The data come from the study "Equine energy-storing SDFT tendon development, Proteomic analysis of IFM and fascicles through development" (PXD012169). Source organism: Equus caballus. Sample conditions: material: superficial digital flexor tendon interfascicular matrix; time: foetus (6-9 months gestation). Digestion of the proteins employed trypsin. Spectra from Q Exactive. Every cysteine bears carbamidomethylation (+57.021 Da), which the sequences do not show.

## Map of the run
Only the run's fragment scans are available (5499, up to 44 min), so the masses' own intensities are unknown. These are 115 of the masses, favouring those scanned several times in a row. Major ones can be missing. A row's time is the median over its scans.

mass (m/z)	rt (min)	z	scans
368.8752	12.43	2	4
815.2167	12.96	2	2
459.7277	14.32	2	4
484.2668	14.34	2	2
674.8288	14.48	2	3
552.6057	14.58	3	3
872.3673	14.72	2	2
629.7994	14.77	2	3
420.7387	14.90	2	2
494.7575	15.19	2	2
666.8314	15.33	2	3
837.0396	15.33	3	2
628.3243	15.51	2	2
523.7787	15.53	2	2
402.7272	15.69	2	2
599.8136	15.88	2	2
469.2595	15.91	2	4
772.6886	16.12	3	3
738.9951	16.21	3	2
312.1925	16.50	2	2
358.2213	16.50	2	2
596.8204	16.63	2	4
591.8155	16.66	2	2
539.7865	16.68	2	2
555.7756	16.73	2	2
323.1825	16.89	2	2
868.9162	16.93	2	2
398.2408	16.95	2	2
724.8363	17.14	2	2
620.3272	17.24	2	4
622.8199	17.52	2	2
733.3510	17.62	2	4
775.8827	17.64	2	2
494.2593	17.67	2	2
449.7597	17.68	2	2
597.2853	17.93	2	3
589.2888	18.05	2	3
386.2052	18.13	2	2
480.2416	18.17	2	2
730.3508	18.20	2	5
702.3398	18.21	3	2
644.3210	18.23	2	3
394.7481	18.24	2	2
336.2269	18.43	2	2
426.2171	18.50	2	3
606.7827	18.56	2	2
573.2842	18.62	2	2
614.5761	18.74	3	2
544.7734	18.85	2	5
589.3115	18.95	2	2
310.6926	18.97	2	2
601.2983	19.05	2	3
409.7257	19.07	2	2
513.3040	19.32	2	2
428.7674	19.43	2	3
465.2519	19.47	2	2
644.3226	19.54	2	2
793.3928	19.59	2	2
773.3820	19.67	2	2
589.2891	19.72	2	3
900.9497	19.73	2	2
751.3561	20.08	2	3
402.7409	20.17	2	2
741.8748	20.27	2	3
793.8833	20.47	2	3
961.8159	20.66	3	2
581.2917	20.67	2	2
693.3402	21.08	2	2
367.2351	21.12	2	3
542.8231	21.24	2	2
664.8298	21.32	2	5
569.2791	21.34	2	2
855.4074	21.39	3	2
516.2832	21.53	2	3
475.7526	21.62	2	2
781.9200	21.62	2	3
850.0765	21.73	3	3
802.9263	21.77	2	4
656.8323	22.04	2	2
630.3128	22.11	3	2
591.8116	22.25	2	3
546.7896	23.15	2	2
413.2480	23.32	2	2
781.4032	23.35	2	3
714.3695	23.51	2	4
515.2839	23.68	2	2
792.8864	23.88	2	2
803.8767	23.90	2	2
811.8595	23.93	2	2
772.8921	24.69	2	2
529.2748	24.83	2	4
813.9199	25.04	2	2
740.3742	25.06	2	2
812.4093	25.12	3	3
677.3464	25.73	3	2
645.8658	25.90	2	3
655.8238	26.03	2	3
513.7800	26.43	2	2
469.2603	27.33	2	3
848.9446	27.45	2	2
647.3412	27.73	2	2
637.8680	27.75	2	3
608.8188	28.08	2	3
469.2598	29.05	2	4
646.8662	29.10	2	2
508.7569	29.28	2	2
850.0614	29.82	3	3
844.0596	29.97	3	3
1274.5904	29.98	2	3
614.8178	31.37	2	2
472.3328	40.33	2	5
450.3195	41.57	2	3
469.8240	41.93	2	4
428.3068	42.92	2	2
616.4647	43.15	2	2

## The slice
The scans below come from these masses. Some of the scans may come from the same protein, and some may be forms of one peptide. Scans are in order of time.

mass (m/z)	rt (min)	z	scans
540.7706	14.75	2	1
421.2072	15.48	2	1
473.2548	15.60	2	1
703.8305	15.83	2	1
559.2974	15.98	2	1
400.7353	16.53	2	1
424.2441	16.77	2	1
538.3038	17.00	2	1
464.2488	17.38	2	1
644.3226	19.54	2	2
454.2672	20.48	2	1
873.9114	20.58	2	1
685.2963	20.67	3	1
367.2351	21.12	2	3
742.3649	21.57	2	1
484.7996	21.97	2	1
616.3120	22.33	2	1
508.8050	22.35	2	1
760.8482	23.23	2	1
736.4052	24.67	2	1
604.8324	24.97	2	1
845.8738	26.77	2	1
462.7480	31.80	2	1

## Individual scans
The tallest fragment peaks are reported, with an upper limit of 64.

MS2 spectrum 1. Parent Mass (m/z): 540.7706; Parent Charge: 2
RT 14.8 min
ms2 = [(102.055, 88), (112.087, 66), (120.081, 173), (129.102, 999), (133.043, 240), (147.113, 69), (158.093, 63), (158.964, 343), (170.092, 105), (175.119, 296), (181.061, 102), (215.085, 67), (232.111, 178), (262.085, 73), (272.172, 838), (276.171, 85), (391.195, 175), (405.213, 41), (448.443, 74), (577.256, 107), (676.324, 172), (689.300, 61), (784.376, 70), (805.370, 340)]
Interpreted peaks:
- 175.119: y1 +R
- 391.195: y3 +SE
- 577.256: y5 +AD
- 676.324: y6 +V
- 805.370: y7 +E
- 276.171: b2 +FK
- 405.213: b3 +E
- 158.093: y1-17
- 102.055: immonium E
- 112.087: immonium R-17
- 120.081: immonium F
Top hit: FKEVADSER
Estimated confidence: 99%
From: Cytoskeleton associated protein 4 (CKAP4, F6VUR4)

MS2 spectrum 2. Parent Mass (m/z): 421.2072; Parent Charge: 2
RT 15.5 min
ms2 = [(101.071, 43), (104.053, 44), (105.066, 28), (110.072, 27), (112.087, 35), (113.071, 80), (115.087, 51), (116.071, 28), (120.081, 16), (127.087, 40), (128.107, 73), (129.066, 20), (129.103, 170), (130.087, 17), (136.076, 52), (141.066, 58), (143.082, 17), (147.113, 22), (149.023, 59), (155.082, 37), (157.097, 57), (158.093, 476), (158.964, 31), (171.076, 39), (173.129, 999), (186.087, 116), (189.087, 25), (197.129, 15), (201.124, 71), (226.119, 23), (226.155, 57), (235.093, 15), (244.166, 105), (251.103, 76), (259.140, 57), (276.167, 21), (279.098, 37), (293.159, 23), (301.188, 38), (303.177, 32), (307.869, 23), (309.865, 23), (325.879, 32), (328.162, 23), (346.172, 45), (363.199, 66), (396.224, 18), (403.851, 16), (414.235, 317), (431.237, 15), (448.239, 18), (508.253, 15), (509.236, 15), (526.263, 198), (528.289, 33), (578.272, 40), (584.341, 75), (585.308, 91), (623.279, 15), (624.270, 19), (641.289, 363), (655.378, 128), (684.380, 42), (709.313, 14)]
Interpreted peaks:
- 276.167: y2 +TR
- 363.199: y3 +S
- 526.263: y4 +Y
- 641.289: y5 +D
- 201.124: b2 +SI
- 158.093: y1-17
- 259.140: y2-17
- 346.172: y3-17
- 508.253: y4-18
- 509.236: y4-17
- 623.279: y5-18
- 173.129: a2
- 171.076: ST-18 internal
- 189.087: ST internal
- 251.103: YS internal
- 279.098: DY internal
- 112.087: immonium R-17
- 136.076: immonium Y
Top hit: SIDYSTR
Estimated confidence: 95%
From: Basement membrane-specific heparan sulfate proteoglycan core protein (HSPG2, F7C0I7)
Likely interfering peptide: GVVGPQGAR (2+, m/z 420.74): b2 157.097, y3 303.177, y4 431.237, y5 528.289, y6 585.308, y7 684.380

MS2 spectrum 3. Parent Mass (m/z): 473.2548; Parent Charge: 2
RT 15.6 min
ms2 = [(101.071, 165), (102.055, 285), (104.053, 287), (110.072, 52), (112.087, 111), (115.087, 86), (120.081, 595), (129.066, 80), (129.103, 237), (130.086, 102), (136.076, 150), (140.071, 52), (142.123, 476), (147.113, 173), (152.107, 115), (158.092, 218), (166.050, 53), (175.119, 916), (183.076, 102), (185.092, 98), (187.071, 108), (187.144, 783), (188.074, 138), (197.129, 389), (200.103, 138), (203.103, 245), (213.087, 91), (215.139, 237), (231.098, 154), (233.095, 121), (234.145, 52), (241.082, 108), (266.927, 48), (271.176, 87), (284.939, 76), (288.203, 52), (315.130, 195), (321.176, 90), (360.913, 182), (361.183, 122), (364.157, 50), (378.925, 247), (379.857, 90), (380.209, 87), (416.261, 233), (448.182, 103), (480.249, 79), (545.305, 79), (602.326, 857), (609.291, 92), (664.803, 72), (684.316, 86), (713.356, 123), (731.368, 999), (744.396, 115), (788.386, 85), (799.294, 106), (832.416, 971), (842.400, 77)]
Interpreted peaks:
- 175.119: y1 +R
- 288.203: y2 +L
- 416.261: y3 +Q
- 545.305: y4 +E
- 602.326: y5 +G
- 731.368: y6 +E
- 832.416: y7 +T
- 215.139: b2 +IT
- 158.092: y1-17
- 271.176: y2-17
- 713.356: y6-18
- 197.129: b2-18
- 187.144: a2
- 187.071: EG internal
- 203.103: TE-28 internal
- 213.087: TE-18 internal
- 231.098: TE internal
- 315.130: GEQ internal
- 101.071: immonium Q
- 102.055: immonium E
- 112.087: immonium R-17
Top hit: ITEGEQLR
Estimated confidence: 99%
From: Platelet endothelial cell adhesion molecule (PECAM, A7LKP4)

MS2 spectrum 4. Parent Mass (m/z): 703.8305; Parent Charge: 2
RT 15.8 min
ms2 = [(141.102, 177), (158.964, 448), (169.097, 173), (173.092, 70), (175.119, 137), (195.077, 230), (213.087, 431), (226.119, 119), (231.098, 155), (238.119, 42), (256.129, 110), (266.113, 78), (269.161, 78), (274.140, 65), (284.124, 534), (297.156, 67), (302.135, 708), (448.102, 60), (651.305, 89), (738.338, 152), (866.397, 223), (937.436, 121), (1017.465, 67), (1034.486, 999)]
Interpreted peaks:
- 175.119: y1 +R
- 651.305: y7
- 738.338: y8 +S
- 866.397: y10 +GA
- 937.436: y11 +A
- 1034.486: y12 +P
- 231.098: b2 +[+42.0106]-ST
- 302.135: b3 +A
- 1017.465: y12-17
- 213.087: b2-18
- 284.124: b3-18
- 274.140: a3
- 141.102: AP-28 internal
- 169.097: AP internal
- 173.092: TA internal
- 226.119: PAG internal
- 297.156: APAG internal
Top hit: [+42.0106]-STAAPAGASSASGSSR
Estimated confidence: 99%
From: Vesicle associated membrane protein 3 (VAMP3, A0A5F5PIH7)

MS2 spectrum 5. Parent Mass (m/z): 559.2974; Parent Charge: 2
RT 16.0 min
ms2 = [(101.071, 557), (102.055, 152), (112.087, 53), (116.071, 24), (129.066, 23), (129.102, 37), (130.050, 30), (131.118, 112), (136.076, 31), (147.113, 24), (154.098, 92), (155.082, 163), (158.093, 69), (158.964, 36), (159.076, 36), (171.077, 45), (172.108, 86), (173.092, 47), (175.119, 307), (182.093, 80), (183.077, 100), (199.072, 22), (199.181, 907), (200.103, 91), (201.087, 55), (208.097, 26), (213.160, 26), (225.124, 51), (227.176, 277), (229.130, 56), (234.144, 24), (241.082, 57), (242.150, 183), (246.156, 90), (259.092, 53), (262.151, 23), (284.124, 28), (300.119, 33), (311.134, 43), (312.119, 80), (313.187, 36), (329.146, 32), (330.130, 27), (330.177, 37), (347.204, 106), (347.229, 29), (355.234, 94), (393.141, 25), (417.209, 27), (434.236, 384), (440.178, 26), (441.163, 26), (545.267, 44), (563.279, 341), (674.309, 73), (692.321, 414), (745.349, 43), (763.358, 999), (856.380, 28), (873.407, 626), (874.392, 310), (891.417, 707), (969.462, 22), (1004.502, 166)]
Interpreted peaks:
- 175.119: y1 +R
- 246.156: y2 +A
- 347.204: y3 +T
- 434.236: y4 +S
- 563.279: y5 +E
- 692.321: y6 +E
- 763.358: y7 +A
- 891.417: y8 +Q
- 1004.502: y9 +L
- 227.176: b2 +IL
- 355.234: b3 +Q
- 158.093: y1-17
- 229.130: y2-17
- 330.177: y3-17
- 417.209: y4-17
- 545.267: y5-18
- 674.309: y6-18
- 745.349: y7-18
- 873.407: y8-18
- 874.392: y8-17
- 199.181: a2
- 155.082: TA-18 internal
- 172.108: QA-28 internal
- 173.092: TA internal
- 183.077: AE-18 internal
- 200.103: QA internal
- 201.087: AE internal
- 241.082: EE-18 internal
- 242.150: LQ internal
- 259.092: EE internal
- 311.134: QAE-18 internal
- 312.119: AEE-18 internal
- 313.187: LQA internal
- 329.146: QAE internal
- 330.130: AEE internal
- 101.071: immonium Q
- 102.055: immonium E
- 112.087: immonium R-17
Top hit: ILQAEESTAR
Estimated confidence: 99%
From: Cytoskeleton associated protein 4 (CKAP4, F6VUR4)

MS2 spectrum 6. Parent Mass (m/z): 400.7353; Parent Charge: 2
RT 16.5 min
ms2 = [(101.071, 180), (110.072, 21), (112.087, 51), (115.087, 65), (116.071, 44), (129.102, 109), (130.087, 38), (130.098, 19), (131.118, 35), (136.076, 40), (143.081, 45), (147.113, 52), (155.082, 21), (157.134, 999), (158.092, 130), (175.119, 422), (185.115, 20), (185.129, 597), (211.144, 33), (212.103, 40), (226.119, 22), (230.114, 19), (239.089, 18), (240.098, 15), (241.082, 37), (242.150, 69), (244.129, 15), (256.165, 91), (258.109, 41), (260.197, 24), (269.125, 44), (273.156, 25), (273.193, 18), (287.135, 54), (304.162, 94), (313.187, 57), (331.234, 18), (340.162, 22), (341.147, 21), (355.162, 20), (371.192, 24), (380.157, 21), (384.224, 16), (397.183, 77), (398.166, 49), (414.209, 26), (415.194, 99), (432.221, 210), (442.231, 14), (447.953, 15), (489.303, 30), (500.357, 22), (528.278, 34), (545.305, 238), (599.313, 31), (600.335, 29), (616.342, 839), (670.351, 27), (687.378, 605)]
Interpreted peaks:
- 175.119: y1 +R
- 304.162: y2 +E
- 432.221: y3 +Q
- 545.305: y4 +L
- 273.156: y4^2
- 616.342: y5 +A
- 687.378: y6 +A
- 185.129: b2 +LA
- 256.165: b3 +A
- 158.092: y1-17
- 287.135: y2-17
- 414.209: y3-18
- 415.194: y3-17
- 528.278: y4-17
- 599.313: y5-17
- 670.351: y6-17
- 157.134: a2
- 115.087: AA-28 internal
- 143.081: AA internal
- 230.114: QE-28 internal
- 240.098: QE-18 internal
- 242.150: LQ internal
- 258.109: QE internal
- 313.187: ALQ internal
- 371.192: LQE internal
- 384.224: AALQ internal
- 442.231: ALQE internal
- 101.071: immonium Q
- 112.087: immonium R-17
Top hit: LAALQER
Estimated confidence: 99%
From: Cytoskeleton associated protein 4 (CKAP4, F6VUR4)

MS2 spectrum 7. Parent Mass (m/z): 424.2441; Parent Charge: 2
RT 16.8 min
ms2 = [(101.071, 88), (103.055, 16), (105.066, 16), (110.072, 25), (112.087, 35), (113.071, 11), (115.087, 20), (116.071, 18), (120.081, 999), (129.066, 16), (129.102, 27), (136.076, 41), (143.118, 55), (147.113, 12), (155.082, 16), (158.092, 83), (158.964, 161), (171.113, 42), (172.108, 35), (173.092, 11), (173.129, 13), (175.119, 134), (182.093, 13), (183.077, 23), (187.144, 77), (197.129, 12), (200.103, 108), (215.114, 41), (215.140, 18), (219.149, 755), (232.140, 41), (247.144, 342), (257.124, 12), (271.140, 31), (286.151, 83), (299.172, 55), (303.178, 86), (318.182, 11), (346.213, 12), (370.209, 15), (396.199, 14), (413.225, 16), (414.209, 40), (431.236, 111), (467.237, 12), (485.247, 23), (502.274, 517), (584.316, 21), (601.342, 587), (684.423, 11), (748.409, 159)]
Interpreted peaks:
- 175.119: y1 +R
- 232.140: y2 +G
- 303.178: y3 +A
- 431.236: y4 +Q
- 502.274: y5 +A
- 601.342: y6 +V
- 748.409: y7 +F
- 247.144: b2 +VF
- 346.213: b3 +V
- 158.092: y1-17
- 215.114: y2-17
- 286.151: y3-17
- 413.225: y4-18
- 414.209: y4-17
- 485.247: y5-17
- 584.316: y6-17
- 219.149: a2
- 129.066: AG internal
- 143.118: VA-28 internal
- 171.113: VA internal
- 172.108: AQ-28 internal
- 200.103: AQ internal
- 257.124: QAG internal
- 271.140: AQA internal
- 299.172: VAQ internal
- 318.182: FVA internal
- 370.209: VAQA internal
- 101.071: immonium Q
- 112.087: immonium R-17
- 120.081: immonium F
Top hit: VFVAQAGR
Estimated confidence: 99%
From: Collagen alpha-1(XVIII) chain (COL18A1, F6XNR9)

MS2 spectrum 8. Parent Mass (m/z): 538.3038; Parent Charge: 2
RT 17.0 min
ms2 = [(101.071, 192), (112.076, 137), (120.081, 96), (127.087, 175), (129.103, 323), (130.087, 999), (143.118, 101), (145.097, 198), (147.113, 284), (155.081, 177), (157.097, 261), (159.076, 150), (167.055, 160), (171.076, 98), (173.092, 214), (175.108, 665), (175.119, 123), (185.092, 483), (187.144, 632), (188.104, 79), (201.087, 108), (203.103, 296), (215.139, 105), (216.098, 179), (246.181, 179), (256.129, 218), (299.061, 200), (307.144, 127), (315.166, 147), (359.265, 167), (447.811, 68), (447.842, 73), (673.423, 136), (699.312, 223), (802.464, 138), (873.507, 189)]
Interpreted peaks:
- 147.113: y1 +K
- 246.181: y2 +V
- 359.265: y3 +L
- 673.423: y6 +SQV
- 802.464: y7 +E
- 873.507: y8 +A
- 203.103: b2 +TT
- 129.103: y1-18
- 130.087: y1-17
- 185.092: b2-18
- 256.129: b3-18
- 175.108: a2
- 145.097: TA-28 internal
- 155.081: TA-18 internal
- 173.092: TA internal
- 188.104: SQ-28 internal
- 201.087: AE internal
- 216.098: SQ internal
- 315.166: SQV internal
- 101.071: immonium Q
Top hit: TTAESQVLVK
Estimated confidence: 99%
From: Platelet endothelial cell adhesion molecule (PECAM, A7LKP4)

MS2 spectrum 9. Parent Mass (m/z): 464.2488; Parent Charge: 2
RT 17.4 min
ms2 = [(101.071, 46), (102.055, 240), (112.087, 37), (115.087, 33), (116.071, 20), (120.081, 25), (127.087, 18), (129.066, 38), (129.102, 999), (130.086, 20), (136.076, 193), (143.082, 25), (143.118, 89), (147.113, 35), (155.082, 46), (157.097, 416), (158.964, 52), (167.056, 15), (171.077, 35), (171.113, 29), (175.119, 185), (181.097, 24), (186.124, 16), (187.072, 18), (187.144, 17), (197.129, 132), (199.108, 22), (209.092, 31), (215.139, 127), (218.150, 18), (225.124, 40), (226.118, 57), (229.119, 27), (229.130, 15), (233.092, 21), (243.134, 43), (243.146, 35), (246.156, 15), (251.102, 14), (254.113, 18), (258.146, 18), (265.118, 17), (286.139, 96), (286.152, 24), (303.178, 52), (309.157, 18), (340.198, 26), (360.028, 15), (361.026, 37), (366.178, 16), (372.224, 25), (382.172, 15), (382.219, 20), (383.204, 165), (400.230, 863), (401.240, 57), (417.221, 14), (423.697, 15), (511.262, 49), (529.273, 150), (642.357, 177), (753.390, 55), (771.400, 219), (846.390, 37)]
Interpreted peaks:
- 175.119: y1 +R
- 246.156: y2 +A
- 303.178: y3 +G
- 400.230: y4 +P
- 529.273: y5 +E
- 642.357: y6 +L
- 771.400: y7 +E
- 157.097: b2 +GV
- 286.139: b3 +E
- 229.130: y2-17
- 286.152: y3-17
- 382.219: y4-18
- 383.204: y4-17
- 511.262: y5-18
- 129.102: a2
- 258.146: a3
- 101.071: GA-28 internal
- 127.087: PG-28 internal
- 129.066: GA internal
- 155.082: PG internal
- 215.139: EL-28 internal
- 225.124: EL-18 internal
- 226.118: PGA internal
- 229.119: VE internal
- 243.134: EL internal
- 102.055: immonium E
- 112.087: immonium R-17
Top hit: GVELEPGAR
Estimated confidence: 99%
From: Collagen alpha-1(XVIII) chain (COL18A1, F6XNR9)

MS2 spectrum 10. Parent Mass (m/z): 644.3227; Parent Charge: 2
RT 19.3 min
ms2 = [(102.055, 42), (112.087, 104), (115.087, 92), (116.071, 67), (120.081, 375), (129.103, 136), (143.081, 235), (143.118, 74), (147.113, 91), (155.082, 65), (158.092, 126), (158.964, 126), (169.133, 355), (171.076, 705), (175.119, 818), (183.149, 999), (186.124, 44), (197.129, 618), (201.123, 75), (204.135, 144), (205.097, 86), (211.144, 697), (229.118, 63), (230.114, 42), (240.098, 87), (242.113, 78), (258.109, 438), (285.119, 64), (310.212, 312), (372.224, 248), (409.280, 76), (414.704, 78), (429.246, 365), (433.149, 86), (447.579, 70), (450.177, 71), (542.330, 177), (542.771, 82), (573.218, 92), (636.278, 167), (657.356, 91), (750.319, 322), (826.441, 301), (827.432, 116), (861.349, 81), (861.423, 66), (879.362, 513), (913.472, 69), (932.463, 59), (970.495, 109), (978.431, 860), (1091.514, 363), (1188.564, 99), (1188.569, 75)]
Interpreted peaks:
- 175.119: y1 +R
- 450.177: y3 +CD
- 636.278: y5 +SV
- 750.319: y6 +N
- 879.362: y7 +E
- 978.431: y8 +V
- 1091.514: y9 +I
- 1188.569: y10 +P
- 197.129: b2 +VP
- 310.212: b3 +I
- 409.280: b4 +V
- 158.092: y1-17
- 433.149: y3-17
- 861.349: y7-18
- 169.133: a2
- 183.149: PI-28 internal
- 201.123: VE-28 internal
- 211.144: PI internal
- 229.118: VE internal
- 102.055: immonium E
- 112.087: immonium R-17
Top hit: VPIVENSVCDR
Estimated confidence: 99%
From: tryptase (mtc1, Q7YS62)

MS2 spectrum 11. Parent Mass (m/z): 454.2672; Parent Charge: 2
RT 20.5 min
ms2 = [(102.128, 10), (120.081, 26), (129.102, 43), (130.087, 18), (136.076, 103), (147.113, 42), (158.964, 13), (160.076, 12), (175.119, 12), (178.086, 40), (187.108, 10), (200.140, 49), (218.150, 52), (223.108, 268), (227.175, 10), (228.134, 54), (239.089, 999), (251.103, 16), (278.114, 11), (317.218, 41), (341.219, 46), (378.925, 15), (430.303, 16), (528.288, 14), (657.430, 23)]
Interpreted peaks:
- 147.113: y1 +K
- 218.150: y2 +A
- 317.218: y3 +V
- 430.303: y4 +I
- 657.430: y6 +NL
- 251.103: b2 +SY
- 129.102: y1-18
- 130.087: y1-17
- 200.140: y2-18
- 223.108: a2
- 341.219: NLI internal
- 136.076: immonium Y
Top hit: SYNLIVAK
Estimated confidence: 99%
From: Protein 4.1 (EPB41L2, A0A3Q2LMX0)

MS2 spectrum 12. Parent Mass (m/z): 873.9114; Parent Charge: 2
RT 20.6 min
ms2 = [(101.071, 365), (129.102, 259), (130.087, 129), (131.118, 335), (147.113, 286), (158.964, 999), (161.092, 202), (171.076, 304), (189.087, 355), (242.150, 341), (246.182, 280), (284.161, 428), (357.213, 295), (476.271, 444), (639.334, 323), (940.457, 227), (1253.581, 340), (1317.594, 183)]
Interpreted peaks:
- 147.113: y1 +K
- 246.182: y2 +V
- 476.271: y4 +TE
- 639.334: y5 +Y
- 940.457: y8 +SDV
- 1317.594: y11 +TM[+15.9949]E
- 189.087: b2 +ST
- 129.102: y1-18
- 130.087: y1-17
- 357.213: y3-18
- 171.076: b2-18
- 284.161: b3-18
- 161.092: a2
- 242.150: LQ internal
- 101.071: immonium Q
Top hit: STLQTM[+15.9949]ESDVYTEVK
Estimated confidence: 99%
From: Cytoskeleton associated protein 4 (CKAP4, F6VUR4)

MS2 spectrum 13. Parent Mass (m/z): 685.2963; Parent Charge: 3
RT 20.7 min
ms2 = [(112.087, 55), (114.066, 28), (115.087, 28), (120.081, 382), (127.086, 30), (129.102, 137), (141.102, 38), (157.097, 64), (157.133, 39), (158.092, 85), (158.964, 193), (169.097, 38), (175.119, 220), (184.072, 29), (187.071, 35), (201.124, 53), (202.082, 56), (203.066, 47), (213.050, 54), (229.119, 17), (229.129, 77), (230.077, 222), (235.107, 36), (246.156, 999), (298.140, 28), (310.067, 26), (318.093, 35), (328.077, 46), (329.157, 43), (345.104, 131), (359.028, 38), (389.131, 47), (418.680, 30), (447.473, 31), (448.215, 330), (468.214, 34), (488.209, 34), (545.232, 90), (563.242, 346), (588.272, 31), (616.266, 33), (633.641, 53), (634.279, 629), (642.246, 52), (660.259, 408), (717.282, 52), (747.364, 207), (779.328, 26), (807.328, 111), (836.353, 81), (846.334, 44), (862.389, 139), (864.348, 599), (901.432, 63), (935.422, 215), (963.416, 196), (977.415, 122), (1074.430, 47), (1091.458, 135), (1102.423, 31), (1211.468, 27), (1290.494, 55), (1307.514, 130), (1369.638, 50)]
Interpreted peaks:
- 175.119: y1 +R
- 246.156: y2 +A
- 448.215: y4 +SD
- 563.242: y5 +D
- 634.279: y6 +A
- 747.364: y7 +L
- 862.389: y8 +D
- 977.415: y9 +D
- 1091.458: y10 +N
- 329.157: b3 +GDR
- 545.232: b5 +SE
- 660.259: b6 +D
- 807.328: b7 +F
- 864.348: b8 +G
- 963.416: b9 +V
- 1307.514: b12 +NDD
- 158.092: y1-17
- 229.129: y2-17
- 616.266: y6-18
- 1074.430: y10-17
- 642.246: b6-18
- 846.334: b8-18
- 1290.494: b12-17
- 779.328: a7
- 836.353: a8
- 935.422: a9
- 129.102: GV-28 internal
- 157.097: GV internal
- 187.071: AD internal
- 201.124: DL-28 internal
- 202.082: ND-28 internal
- 203.066: DS internal
- 229.119: DL internal
- 230.077: ND internal
- 318.093: DSD internal
- 345.104: NDD internal
- 389.131: ADSD internal
- 488.209: DRSE internal
- 112.087: immonium R-17
- 120.081: immonium F
Top hit: GDRSEDFGVNDDLADSDAR
Estimated confidence: 99%
From: Annexin A1 (ANXA1, Q8HZM6)

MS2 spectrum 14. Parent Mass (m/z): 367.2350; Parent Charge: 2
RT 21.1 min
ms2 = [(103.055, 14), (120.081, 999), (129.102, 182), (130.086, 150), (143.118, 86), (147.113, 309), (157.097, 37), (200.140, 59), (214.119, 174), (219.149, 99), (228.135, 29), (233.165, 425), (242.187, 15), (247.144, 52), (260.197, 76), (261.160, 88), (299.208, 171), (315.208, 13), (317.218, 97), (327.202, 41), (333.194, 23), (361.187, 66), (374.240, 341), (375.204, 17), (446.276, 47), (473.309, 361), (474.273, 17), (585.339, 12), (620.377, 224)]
Interpreted peaks:
- 147.113: y1 +K
- 260.197: y2 +I
- 317.218: y3 +G
- 374.240: y4 +G
- 473.309: y5 +V
- 620.377: y6 +F
- 261.160: b2 +LF
- 474.273: b5 +VGG
- 129.102: y1-18
- 130.086: y1-17
- 242.187: y2-18
- 299.208: y3-18
- 233.165: a2
- 446.276: a5
- 157.097: VG internal
- 214.119: VGG internal
- 219.149: FV-28 internal
- 228.135: GGI internal
- 247.144: FV internal
- 327.202: VGGI internal
- 361.187: FVGG internal
- 120.081: immonium F
Top hit: LFVGGIK
Estimated confidence: 50%
Next best: IFVGGIK (50%)
Leucine and isoleucine cannot be told apart here.
From: Heterogeneous nuclear ribonucleoproteins A2/B1 (HNRNPA2B1, A0A3Q2L4I4)

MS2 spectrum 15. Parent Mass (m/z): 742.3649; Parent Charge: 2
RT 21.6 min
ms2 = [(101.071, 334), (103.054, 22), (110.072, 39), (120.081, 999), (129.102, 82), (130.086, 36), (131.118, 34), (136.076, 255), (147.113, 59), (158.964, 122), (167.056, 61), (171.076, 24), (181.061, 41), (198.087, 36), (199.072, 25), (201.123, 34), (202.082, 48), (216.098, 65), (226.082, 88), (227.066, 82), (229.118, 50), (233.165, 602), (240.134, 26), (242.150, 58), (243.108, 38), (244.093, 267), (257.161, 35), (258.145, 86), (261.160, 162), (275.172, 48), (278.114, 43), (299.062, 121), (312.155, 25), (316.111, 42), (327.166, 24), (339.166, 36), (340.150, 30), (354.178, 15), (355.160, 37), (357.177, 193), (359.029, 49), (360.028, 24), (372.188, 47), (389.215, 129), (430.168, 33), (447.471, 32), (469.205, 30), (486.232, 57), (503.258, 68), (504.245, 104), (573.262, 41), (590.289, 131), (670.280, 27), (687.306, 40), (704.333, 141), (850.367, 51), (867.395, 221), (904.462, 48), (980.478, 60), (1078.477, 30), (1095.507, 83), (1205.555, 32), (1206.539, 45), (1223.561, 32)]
Interpreted peaks:
- 147.113: y1 +K
- 275.172: y2 +Q
- 503.258: y4 +NN
- 590.289: y5 +S
- 704.333: y6 +N
- 867.395: y7 +Y
- 980.478: y8 +I
- 1223.561: y10 +QD
- 261.160: b2 +FL
- 389.215: b3 +Q
- 504.245: b4 +D
- 1095.507: b9
- 129.102: y1-18
- 130.086: y1-17
- 257.161: y2-18
- 258.145: y2-17
- 573.262: y5-17
- 687.306: y6-17
- 850.367: y7-17
- 1205.555: y10-18
- 1206.539: y10-17
- 372.188: b3-17
- 486.232: b4-18
- 1078.477: b9-17
- 233.165: a2
- 201.123: DI-28 internal
- 202.082: NS internal
- 216.098: QD-28 internal
- 229.118: DI internal
- 242.150: LQ internal
- 243.108: NQ internal
- 244.093: QD internal
- 278.114: YN internal
- 357.177: LQD internal
- 430.168: NSNN internal
- 101.071: immonium Q
- 120.081: immonium F
- 136.076: immonium Y
Top hit: FLQDIYNSNNQK
Estimated confidence: 99%
From: Fibrinogen gamma chain (FGG, F6W2Y1)

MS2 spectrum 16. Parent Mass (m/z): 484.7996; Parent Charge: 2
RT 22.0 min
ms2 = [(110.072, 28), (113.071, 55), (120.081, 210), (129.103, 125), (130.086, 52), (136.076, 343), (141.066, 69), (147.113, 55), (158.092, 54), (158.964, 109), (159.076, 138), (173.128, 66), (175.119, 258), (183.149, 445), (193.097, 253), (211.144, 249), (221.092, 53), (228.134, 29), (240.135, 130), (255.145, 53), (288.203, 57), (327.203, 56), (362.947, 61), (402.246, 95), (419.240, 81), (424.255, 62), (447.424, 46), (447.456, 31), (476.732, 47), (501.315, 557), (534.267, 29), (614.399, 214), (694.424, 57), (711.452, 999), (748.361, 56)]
Interpreted peaks:
- 175.119: y1 +R
- 288.203: y2 +L
- 402.246: y3 +N
- 501.315: y4 +V
- 614.399: y5 +I
- 711.452: y6 +P
- 159.076: b2 +AS
- 158.092: y1-17
- 694.424: y6-17
- 141.066: b2-18
- 240.135: b3-18
- 183.149: PI-28 internal
- 211.144: PI internal
- 228.134: NL internal
- 327.203: IVN internal
- 424.255: PIVN internal
Top hit: ASVPIVNLR
Estimated confidence: 99%
From: Collagen alpha-1(XVIII) chain (COL18A1, F6XNR9)

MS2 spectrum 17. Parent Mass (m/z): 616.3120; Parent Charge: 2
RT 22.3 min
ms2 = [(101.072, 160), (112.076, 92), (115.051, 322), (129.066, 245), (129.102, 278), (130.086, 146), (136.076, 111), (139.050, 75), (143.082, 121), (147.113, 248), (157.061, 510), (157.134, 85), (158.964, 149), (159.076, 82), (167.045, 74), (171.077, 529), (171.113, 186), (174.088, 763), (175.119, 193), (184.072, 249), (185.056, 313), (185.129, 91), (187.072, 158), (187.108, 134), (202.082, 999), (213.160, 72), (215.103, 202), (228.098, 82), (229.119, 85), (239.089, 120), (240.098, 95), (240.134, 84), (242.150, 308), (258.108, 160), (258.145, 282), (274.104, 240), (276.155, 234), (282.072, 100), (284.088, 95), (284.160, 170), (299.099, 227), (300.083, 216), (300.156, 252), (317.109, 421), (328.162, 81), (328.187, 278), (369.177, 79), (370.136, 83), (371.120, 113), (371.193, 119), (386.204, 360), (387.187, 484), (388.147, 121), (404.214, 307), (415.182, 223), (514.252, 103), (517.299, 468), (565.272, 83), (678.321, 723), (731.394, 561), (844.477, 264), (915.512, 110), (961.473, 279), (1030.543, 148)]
Interpreted peaks:
- 147.113: y1 +K
- 276.155: y2 +E
- 404.214: y3 +Q
- 517.299: y4 +L
- 731.394: y6 +DV
- 844.477: y7 +L
- 915.512: y8 +A
- 1030.543: y9 +D
- 202.082: b2 +NS
- 317.109: b3 +D
- 388.147: b4 +A
- 129.102: y1-18
- 130.086: y1-17
- 258.145: y2-18
- 386.204: y3-18
- 387.187: y3-17
- 184.072: b2-18
- 185.056: b2-17
- 299.099: b3-18
- 300.083: b3-17
- 370.136: b4-18
- 371.120: b4-17
- 174.088: a2
- 157.134: AL-28 internal
- 159.076: DA-28 internal
- 185.129: AL internal
- 187.072: DA internal
- 187.108: DV-28 internal
- 213.160: VL internal
- 215.103: DV internal
- 229.119: LD internal
- 240.098: QE-18 internal
- 242.150: LQ internal
- 258.108: QE internal
- 274.104: SDA internal
- 300.156: DAL internal
- 328.187: LDV internal
- 371.193: LQE internal
- 415.182: DALD internal
- 101.072: immonium Q
Top hit: NSDALDVLQEK
Estimated confidence: 99%
From: Cytoskeleton associated protein 4 (CKAP4, F6VUR4)

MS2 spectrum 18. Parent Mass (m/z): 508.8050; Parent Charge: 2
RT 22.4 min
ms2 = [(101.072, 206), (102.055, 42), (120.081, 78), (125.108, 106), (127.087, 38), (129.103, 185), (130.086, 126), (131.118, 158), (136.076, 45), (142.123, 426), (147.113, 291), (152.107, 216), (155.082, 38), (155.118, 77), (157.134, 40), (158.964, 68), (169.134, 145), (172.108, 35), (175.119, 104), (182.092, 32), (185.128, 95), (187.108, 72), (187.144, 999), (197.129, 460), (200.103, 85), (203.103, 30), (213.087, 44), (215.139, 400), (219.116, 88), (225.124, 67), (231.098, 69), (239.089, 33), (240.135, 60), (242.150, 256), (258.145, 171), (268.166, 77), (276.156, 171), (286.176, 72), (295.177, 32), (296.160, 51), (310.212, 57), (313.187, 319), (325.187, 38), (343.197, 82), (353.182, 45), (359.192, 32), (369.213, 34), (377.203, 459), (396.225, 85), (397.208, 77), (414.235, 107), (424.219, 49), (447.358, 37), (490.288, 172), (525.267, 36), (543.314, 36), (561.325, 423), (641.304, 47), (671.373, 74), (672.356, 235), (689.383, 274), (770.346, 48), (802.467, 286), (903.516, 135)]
Interpreted peaks:
- 147.113: y1 +K
- 276.156: y2 +E
- 377.203: y3 +T
- 490.288: y4 +L
- 561.325: y5 +A
- 689.383: y6 +Q
- 802.467: y7 +L
- 903.516: y8 +T
- 215.139: b2 +LT
- 129.103: y1-18
- 130.086: y1-17
- 258.145: y2-18
- 359.192: y3-18
- 543.314: y5-18
- 671.373: y6-18
- 672.356: y6-17
- 197.129: b2-18
- 310.212: b3-18
- 187.144: a2
- 157.134: AL-28 internal
- 172.108: QA-28 internal
- 185.128: AL internal
- 200.103: QA internal
- 203.103: TE-28 internal
- 213.087: TE-18 internal
- 231.098: TE internal
- 242.150: LQ internal
- 268.166: ALT-18 internal
- 286.176: ALT internal
- 313.187: LQA internal
- 325.187: TLQ-18 internal
- 343.197: TLQ internal
- 414.235: TLQA internal
- 101.072: immonium Q
- 102.055: immonium E
Top hit: LTLQALTEK
Estimated confidence: 99%
From: Cytoskeleton associated protein 4 (CKAP4, F6VUR4)

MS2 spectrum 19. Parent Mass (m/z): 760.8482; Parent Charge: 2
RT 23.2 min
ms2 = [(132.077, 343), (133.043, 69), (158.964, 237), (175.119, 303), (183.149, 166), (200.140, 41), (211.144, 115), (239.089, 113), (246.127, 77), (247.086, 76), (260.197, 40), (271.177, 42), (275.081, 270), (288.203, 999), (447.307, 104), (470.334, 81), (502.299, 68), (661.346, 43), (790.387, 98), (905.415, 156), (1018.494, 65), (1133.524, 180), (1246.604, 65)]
Interpreted peaks:
- 175.119: y1 +R
- 661.346: y5
- 790.387: y6 +E
- 905.415: y7 +D
- 1018.494: y8 +I
- 1133.524: y9 +D
- 1246.604: y10 +I
- 275.081: b2 +NC
- 247.086: a2
- 133.043: immonium C(cam)
Top hit: NCIDIDECLVNR
Estimated confidence: 99%
From: Fibrillin-2 (FBN2, F6ZXJ2)

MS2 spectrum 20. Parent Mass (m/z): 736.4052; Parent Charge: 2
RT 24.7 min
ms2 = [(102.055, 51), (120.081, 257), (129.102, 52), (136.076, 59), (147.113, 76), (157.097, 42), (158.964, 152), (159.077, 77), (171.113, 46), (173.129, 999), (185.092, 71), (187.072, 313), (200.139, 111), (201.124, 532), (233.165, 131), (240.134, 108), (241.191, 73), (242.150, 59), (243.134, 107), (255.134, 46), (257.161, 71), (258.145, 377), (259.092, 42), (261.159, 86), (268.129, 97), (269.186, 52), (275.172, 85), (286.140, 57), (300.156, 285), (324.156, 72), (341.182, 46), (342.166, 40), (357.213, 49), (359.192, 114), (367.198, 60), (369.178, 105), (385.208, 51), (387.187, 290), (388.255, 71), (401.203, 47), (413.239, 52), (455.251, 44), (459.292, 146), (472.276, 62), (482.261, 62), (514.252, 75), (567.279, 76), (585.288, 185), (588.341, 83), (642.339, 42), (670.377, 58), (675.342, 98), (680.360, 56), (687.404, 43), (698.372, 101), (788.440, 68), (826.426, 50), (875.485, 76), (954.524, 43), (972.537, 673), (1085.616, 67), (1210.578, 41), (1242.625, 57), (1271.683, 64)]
Interpreted peaks:
- 147.113: y1 +K
- 275.172: y2 +Q
- 388.255: y3 +L
- 459.292: y4 +A
- 588.341: y5 +E
- 687.404: y6 +V
- 875.485: y8 +ST
- 972.537: y9 +P
- 1085.616: y10 +L
- 1271.683: y12 +GE
- 201.124: b2 +SL
- 258.145: b3 +G
- 387.187: b4 +E
- 129.102: y1-18
- 257.161: y2-18
- 670.377: y6-17
- 954.524: y9-18
- 240.134: b3-18
- 369.178: b4-18
- 482.261: b5-18
- 173.129: a2
- 359.192: a4
- 157.097: PS-28 internal
- 159.077: GE-28 internal
- 171.113: LG internal
- 185.092: PS internal
- 187.072: GE internal
- 242.150: LQ internal
- 243.134: EL internal
- 268.129: PST-18 internal
- 286.140: PST internal
- 300.156: LGE internal
- 385.208: PSTV internal
- 401.203: TVEA internal
- 413.239: LGEL internal
- 514.252: PSTVE internal
- 585.288: PSTVEA internal
- 102.055: immonium E
Top hit: SLGELPSTVEALQK
Estimated confidence: 99%
From: Cytoskeleton associated protein 4 (CKAP4, F6VUR4)

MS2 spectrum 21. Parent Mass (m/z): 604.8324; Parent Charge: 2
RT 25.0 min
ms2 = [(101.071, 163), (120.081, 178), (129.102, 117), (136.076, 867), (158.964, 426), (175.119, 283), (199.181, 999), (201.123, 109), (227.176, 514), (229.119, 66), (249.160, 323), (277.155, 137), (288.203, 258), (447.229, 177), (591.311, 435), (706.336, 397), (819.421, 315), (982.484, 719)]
Interpreted peaks:
- 175.119: y1 +R
- 288.203: y2 +L
- 591.311: y5 +SSE
- 706.336: y6 +D
- 819.421: y7 +L
- 982.484: y8 +Y
- 227.176: b2 +IL
- 199.181: a2
- 201.123: LD-28 internal
- 229.119: LD internal
- 249.160: LY-28 internal
- 277.155: LY internal
- 136.076: immonium Y
Top hit: ILYLDSSELR
Estimated confidence: 99%
From: Extended synaptotagmin-1 (ESYT1, A0A9L0S221)

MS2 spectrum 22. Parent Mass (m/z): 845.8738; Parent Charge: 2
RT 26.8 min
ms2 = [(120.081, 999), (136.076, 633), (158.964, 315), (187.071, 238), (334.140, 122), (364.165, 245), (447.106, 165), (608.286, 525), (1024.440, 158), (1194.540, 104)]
Interpreted peaks:
- 364.165: y3 +GCK
- 608.286: y5 +PF
- 1024.440: y9
- 1194.540: y11 +GL
- 187.071: b2 +EG
- 334.140: b3 +F
- 120.081: immonium F
- 136.076: immonium Y
Top hit: EGFYGLSAEEPFGCK
Estimated confidence: 90%
From: Laminin subunit beta-1 (LAMB1, A0A9L0TN67)

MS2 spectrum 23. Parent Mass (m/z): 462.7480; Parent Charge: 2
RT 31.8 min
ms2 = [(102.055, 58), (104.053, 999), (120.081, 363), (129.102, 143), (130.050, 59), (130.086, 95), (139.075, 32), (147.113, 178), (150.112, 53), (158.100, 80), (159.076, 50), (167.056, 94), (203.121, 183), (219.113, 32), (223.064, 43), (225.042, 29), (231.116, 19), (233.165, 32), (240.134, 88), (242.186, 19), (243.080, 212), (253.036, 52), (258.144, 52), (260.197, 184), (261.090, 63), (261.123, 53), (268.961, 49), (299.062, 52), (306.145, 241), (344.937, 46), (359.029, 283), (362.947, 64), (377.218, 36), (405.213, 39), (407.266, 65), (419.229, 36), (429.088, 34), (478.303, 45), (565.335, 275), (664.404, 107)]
Interpreted peaks:
- 147.113: y1 +K
- 260.197: y2 +L
- 407.266: y3 +F
- 478.303: y4 +A
- 565.335: y5 +S
- 664.404: y6 +V
- 130.050: b1 +[+42.0106]-S
- 261.090: b2 +M
- 129.102: y1-18
- 130.086: y1-17
- 242.186: y2-18
- 243.080: b2-18
- 102.055: a1
- 159.076: SA internal
- 203.121: MV-28 internal
- 219.113: AF internal
- 231.116: MV internal
- 240.134: VSA-18 internal
- 258.144: VSA internal
- 306.145: SAF internal
- 405.213: VSAF internal
- 419.229: SAFL internal
- 104.053: immonium M
- 120.081: immonium F
Top hit: [+42.0106]-SMVSAFLK
Estimated confidence: 99%
From: Annexin A1 (ANXA1, Q8HZM6)

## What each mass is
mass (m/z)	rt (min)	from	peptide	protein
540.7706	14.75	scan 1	FKEVADSER	CKAP4
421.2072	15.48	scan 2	SIDYSTR	HSPG2
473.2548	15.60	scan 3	ITEGEQLR	PECAM
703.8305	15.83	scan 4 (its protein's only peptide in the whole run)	[+42.0106]-STAAPAGASSASGSSR	VAMP3 (rests on one peptide)
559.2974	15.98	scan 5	ILQAEESTAR	CKAP4
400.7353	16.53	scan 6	LAALQER	CKAP4
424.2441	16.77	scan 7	VFVAQAGR	COL18A1
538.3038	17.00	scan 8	TTAESQVLVK	PECAM
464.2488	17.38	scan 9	GVELEPGAR	COL18A1
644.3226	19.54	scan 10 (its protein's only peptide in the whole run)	VPIVENSVCDR	mtc1 (rests on one peptide)
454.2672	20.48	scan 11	SYNLIVAK	EPB41L2
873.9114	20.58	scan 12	STLQTM[+15.9949]ESDVYTEVK	CKAP4
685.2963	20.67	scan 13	GDRSEDFGVNDDLADSDAR	ANXA1
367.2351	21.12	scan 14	LFVGGIK (I or L uncertain)	HNRNPA2B1
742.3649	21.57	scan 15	FLQDIYNSNNQK	FGG
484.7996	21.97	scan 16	ASVPIVNLR	COL18A1
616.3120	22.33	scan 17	NSDALDVLQEK	CKAP4
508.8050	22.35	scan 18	LTLQALTEK	CKAP4
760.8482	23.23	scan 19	NCIDIDECLVNR	FBN2
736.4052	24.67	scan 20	SLGELPSTVEALQK	CKAP4
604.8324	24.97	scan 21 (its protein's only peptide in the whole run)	ILYLDSSELR	ESYT1 (rests on one peptide)
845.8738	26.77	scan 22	EGFYGLSAEEPFGCK	LAMB1
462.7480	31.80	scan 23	[+42.0106]-SMVSAFLK	ANXA1

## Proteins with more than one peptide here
- Scans 1, 5, 6, 12, 17, 18 and 20: 7 peptides of Cytoskeleton associated protein 4 (CKAP4, F6VUR4). These scans cover residues 295-309, 321-348, 378-388, 431-437 and 476-489 of its 586 residues.
- Scans 3 and 8: 2 peptides of Platelet endothelial cell adhesion molecule (PECAM, A7LKP4). These scans cover residues 119-128 and 246-253 of its 738 residues.
- Scans 7, 9 and 16: 3 peptides of Collagen alpha-1(XVIII) chain (COL18A1, F6XNR9). These scans cover residues 618-634 and 1636-1644 of its 1753 residues.
- Scans 13 and 23: 2 peptides of Annexin A1 (ANXA1, Q8HZM6). These scans cover residues 2-9 and 186-204 of its 346 residues.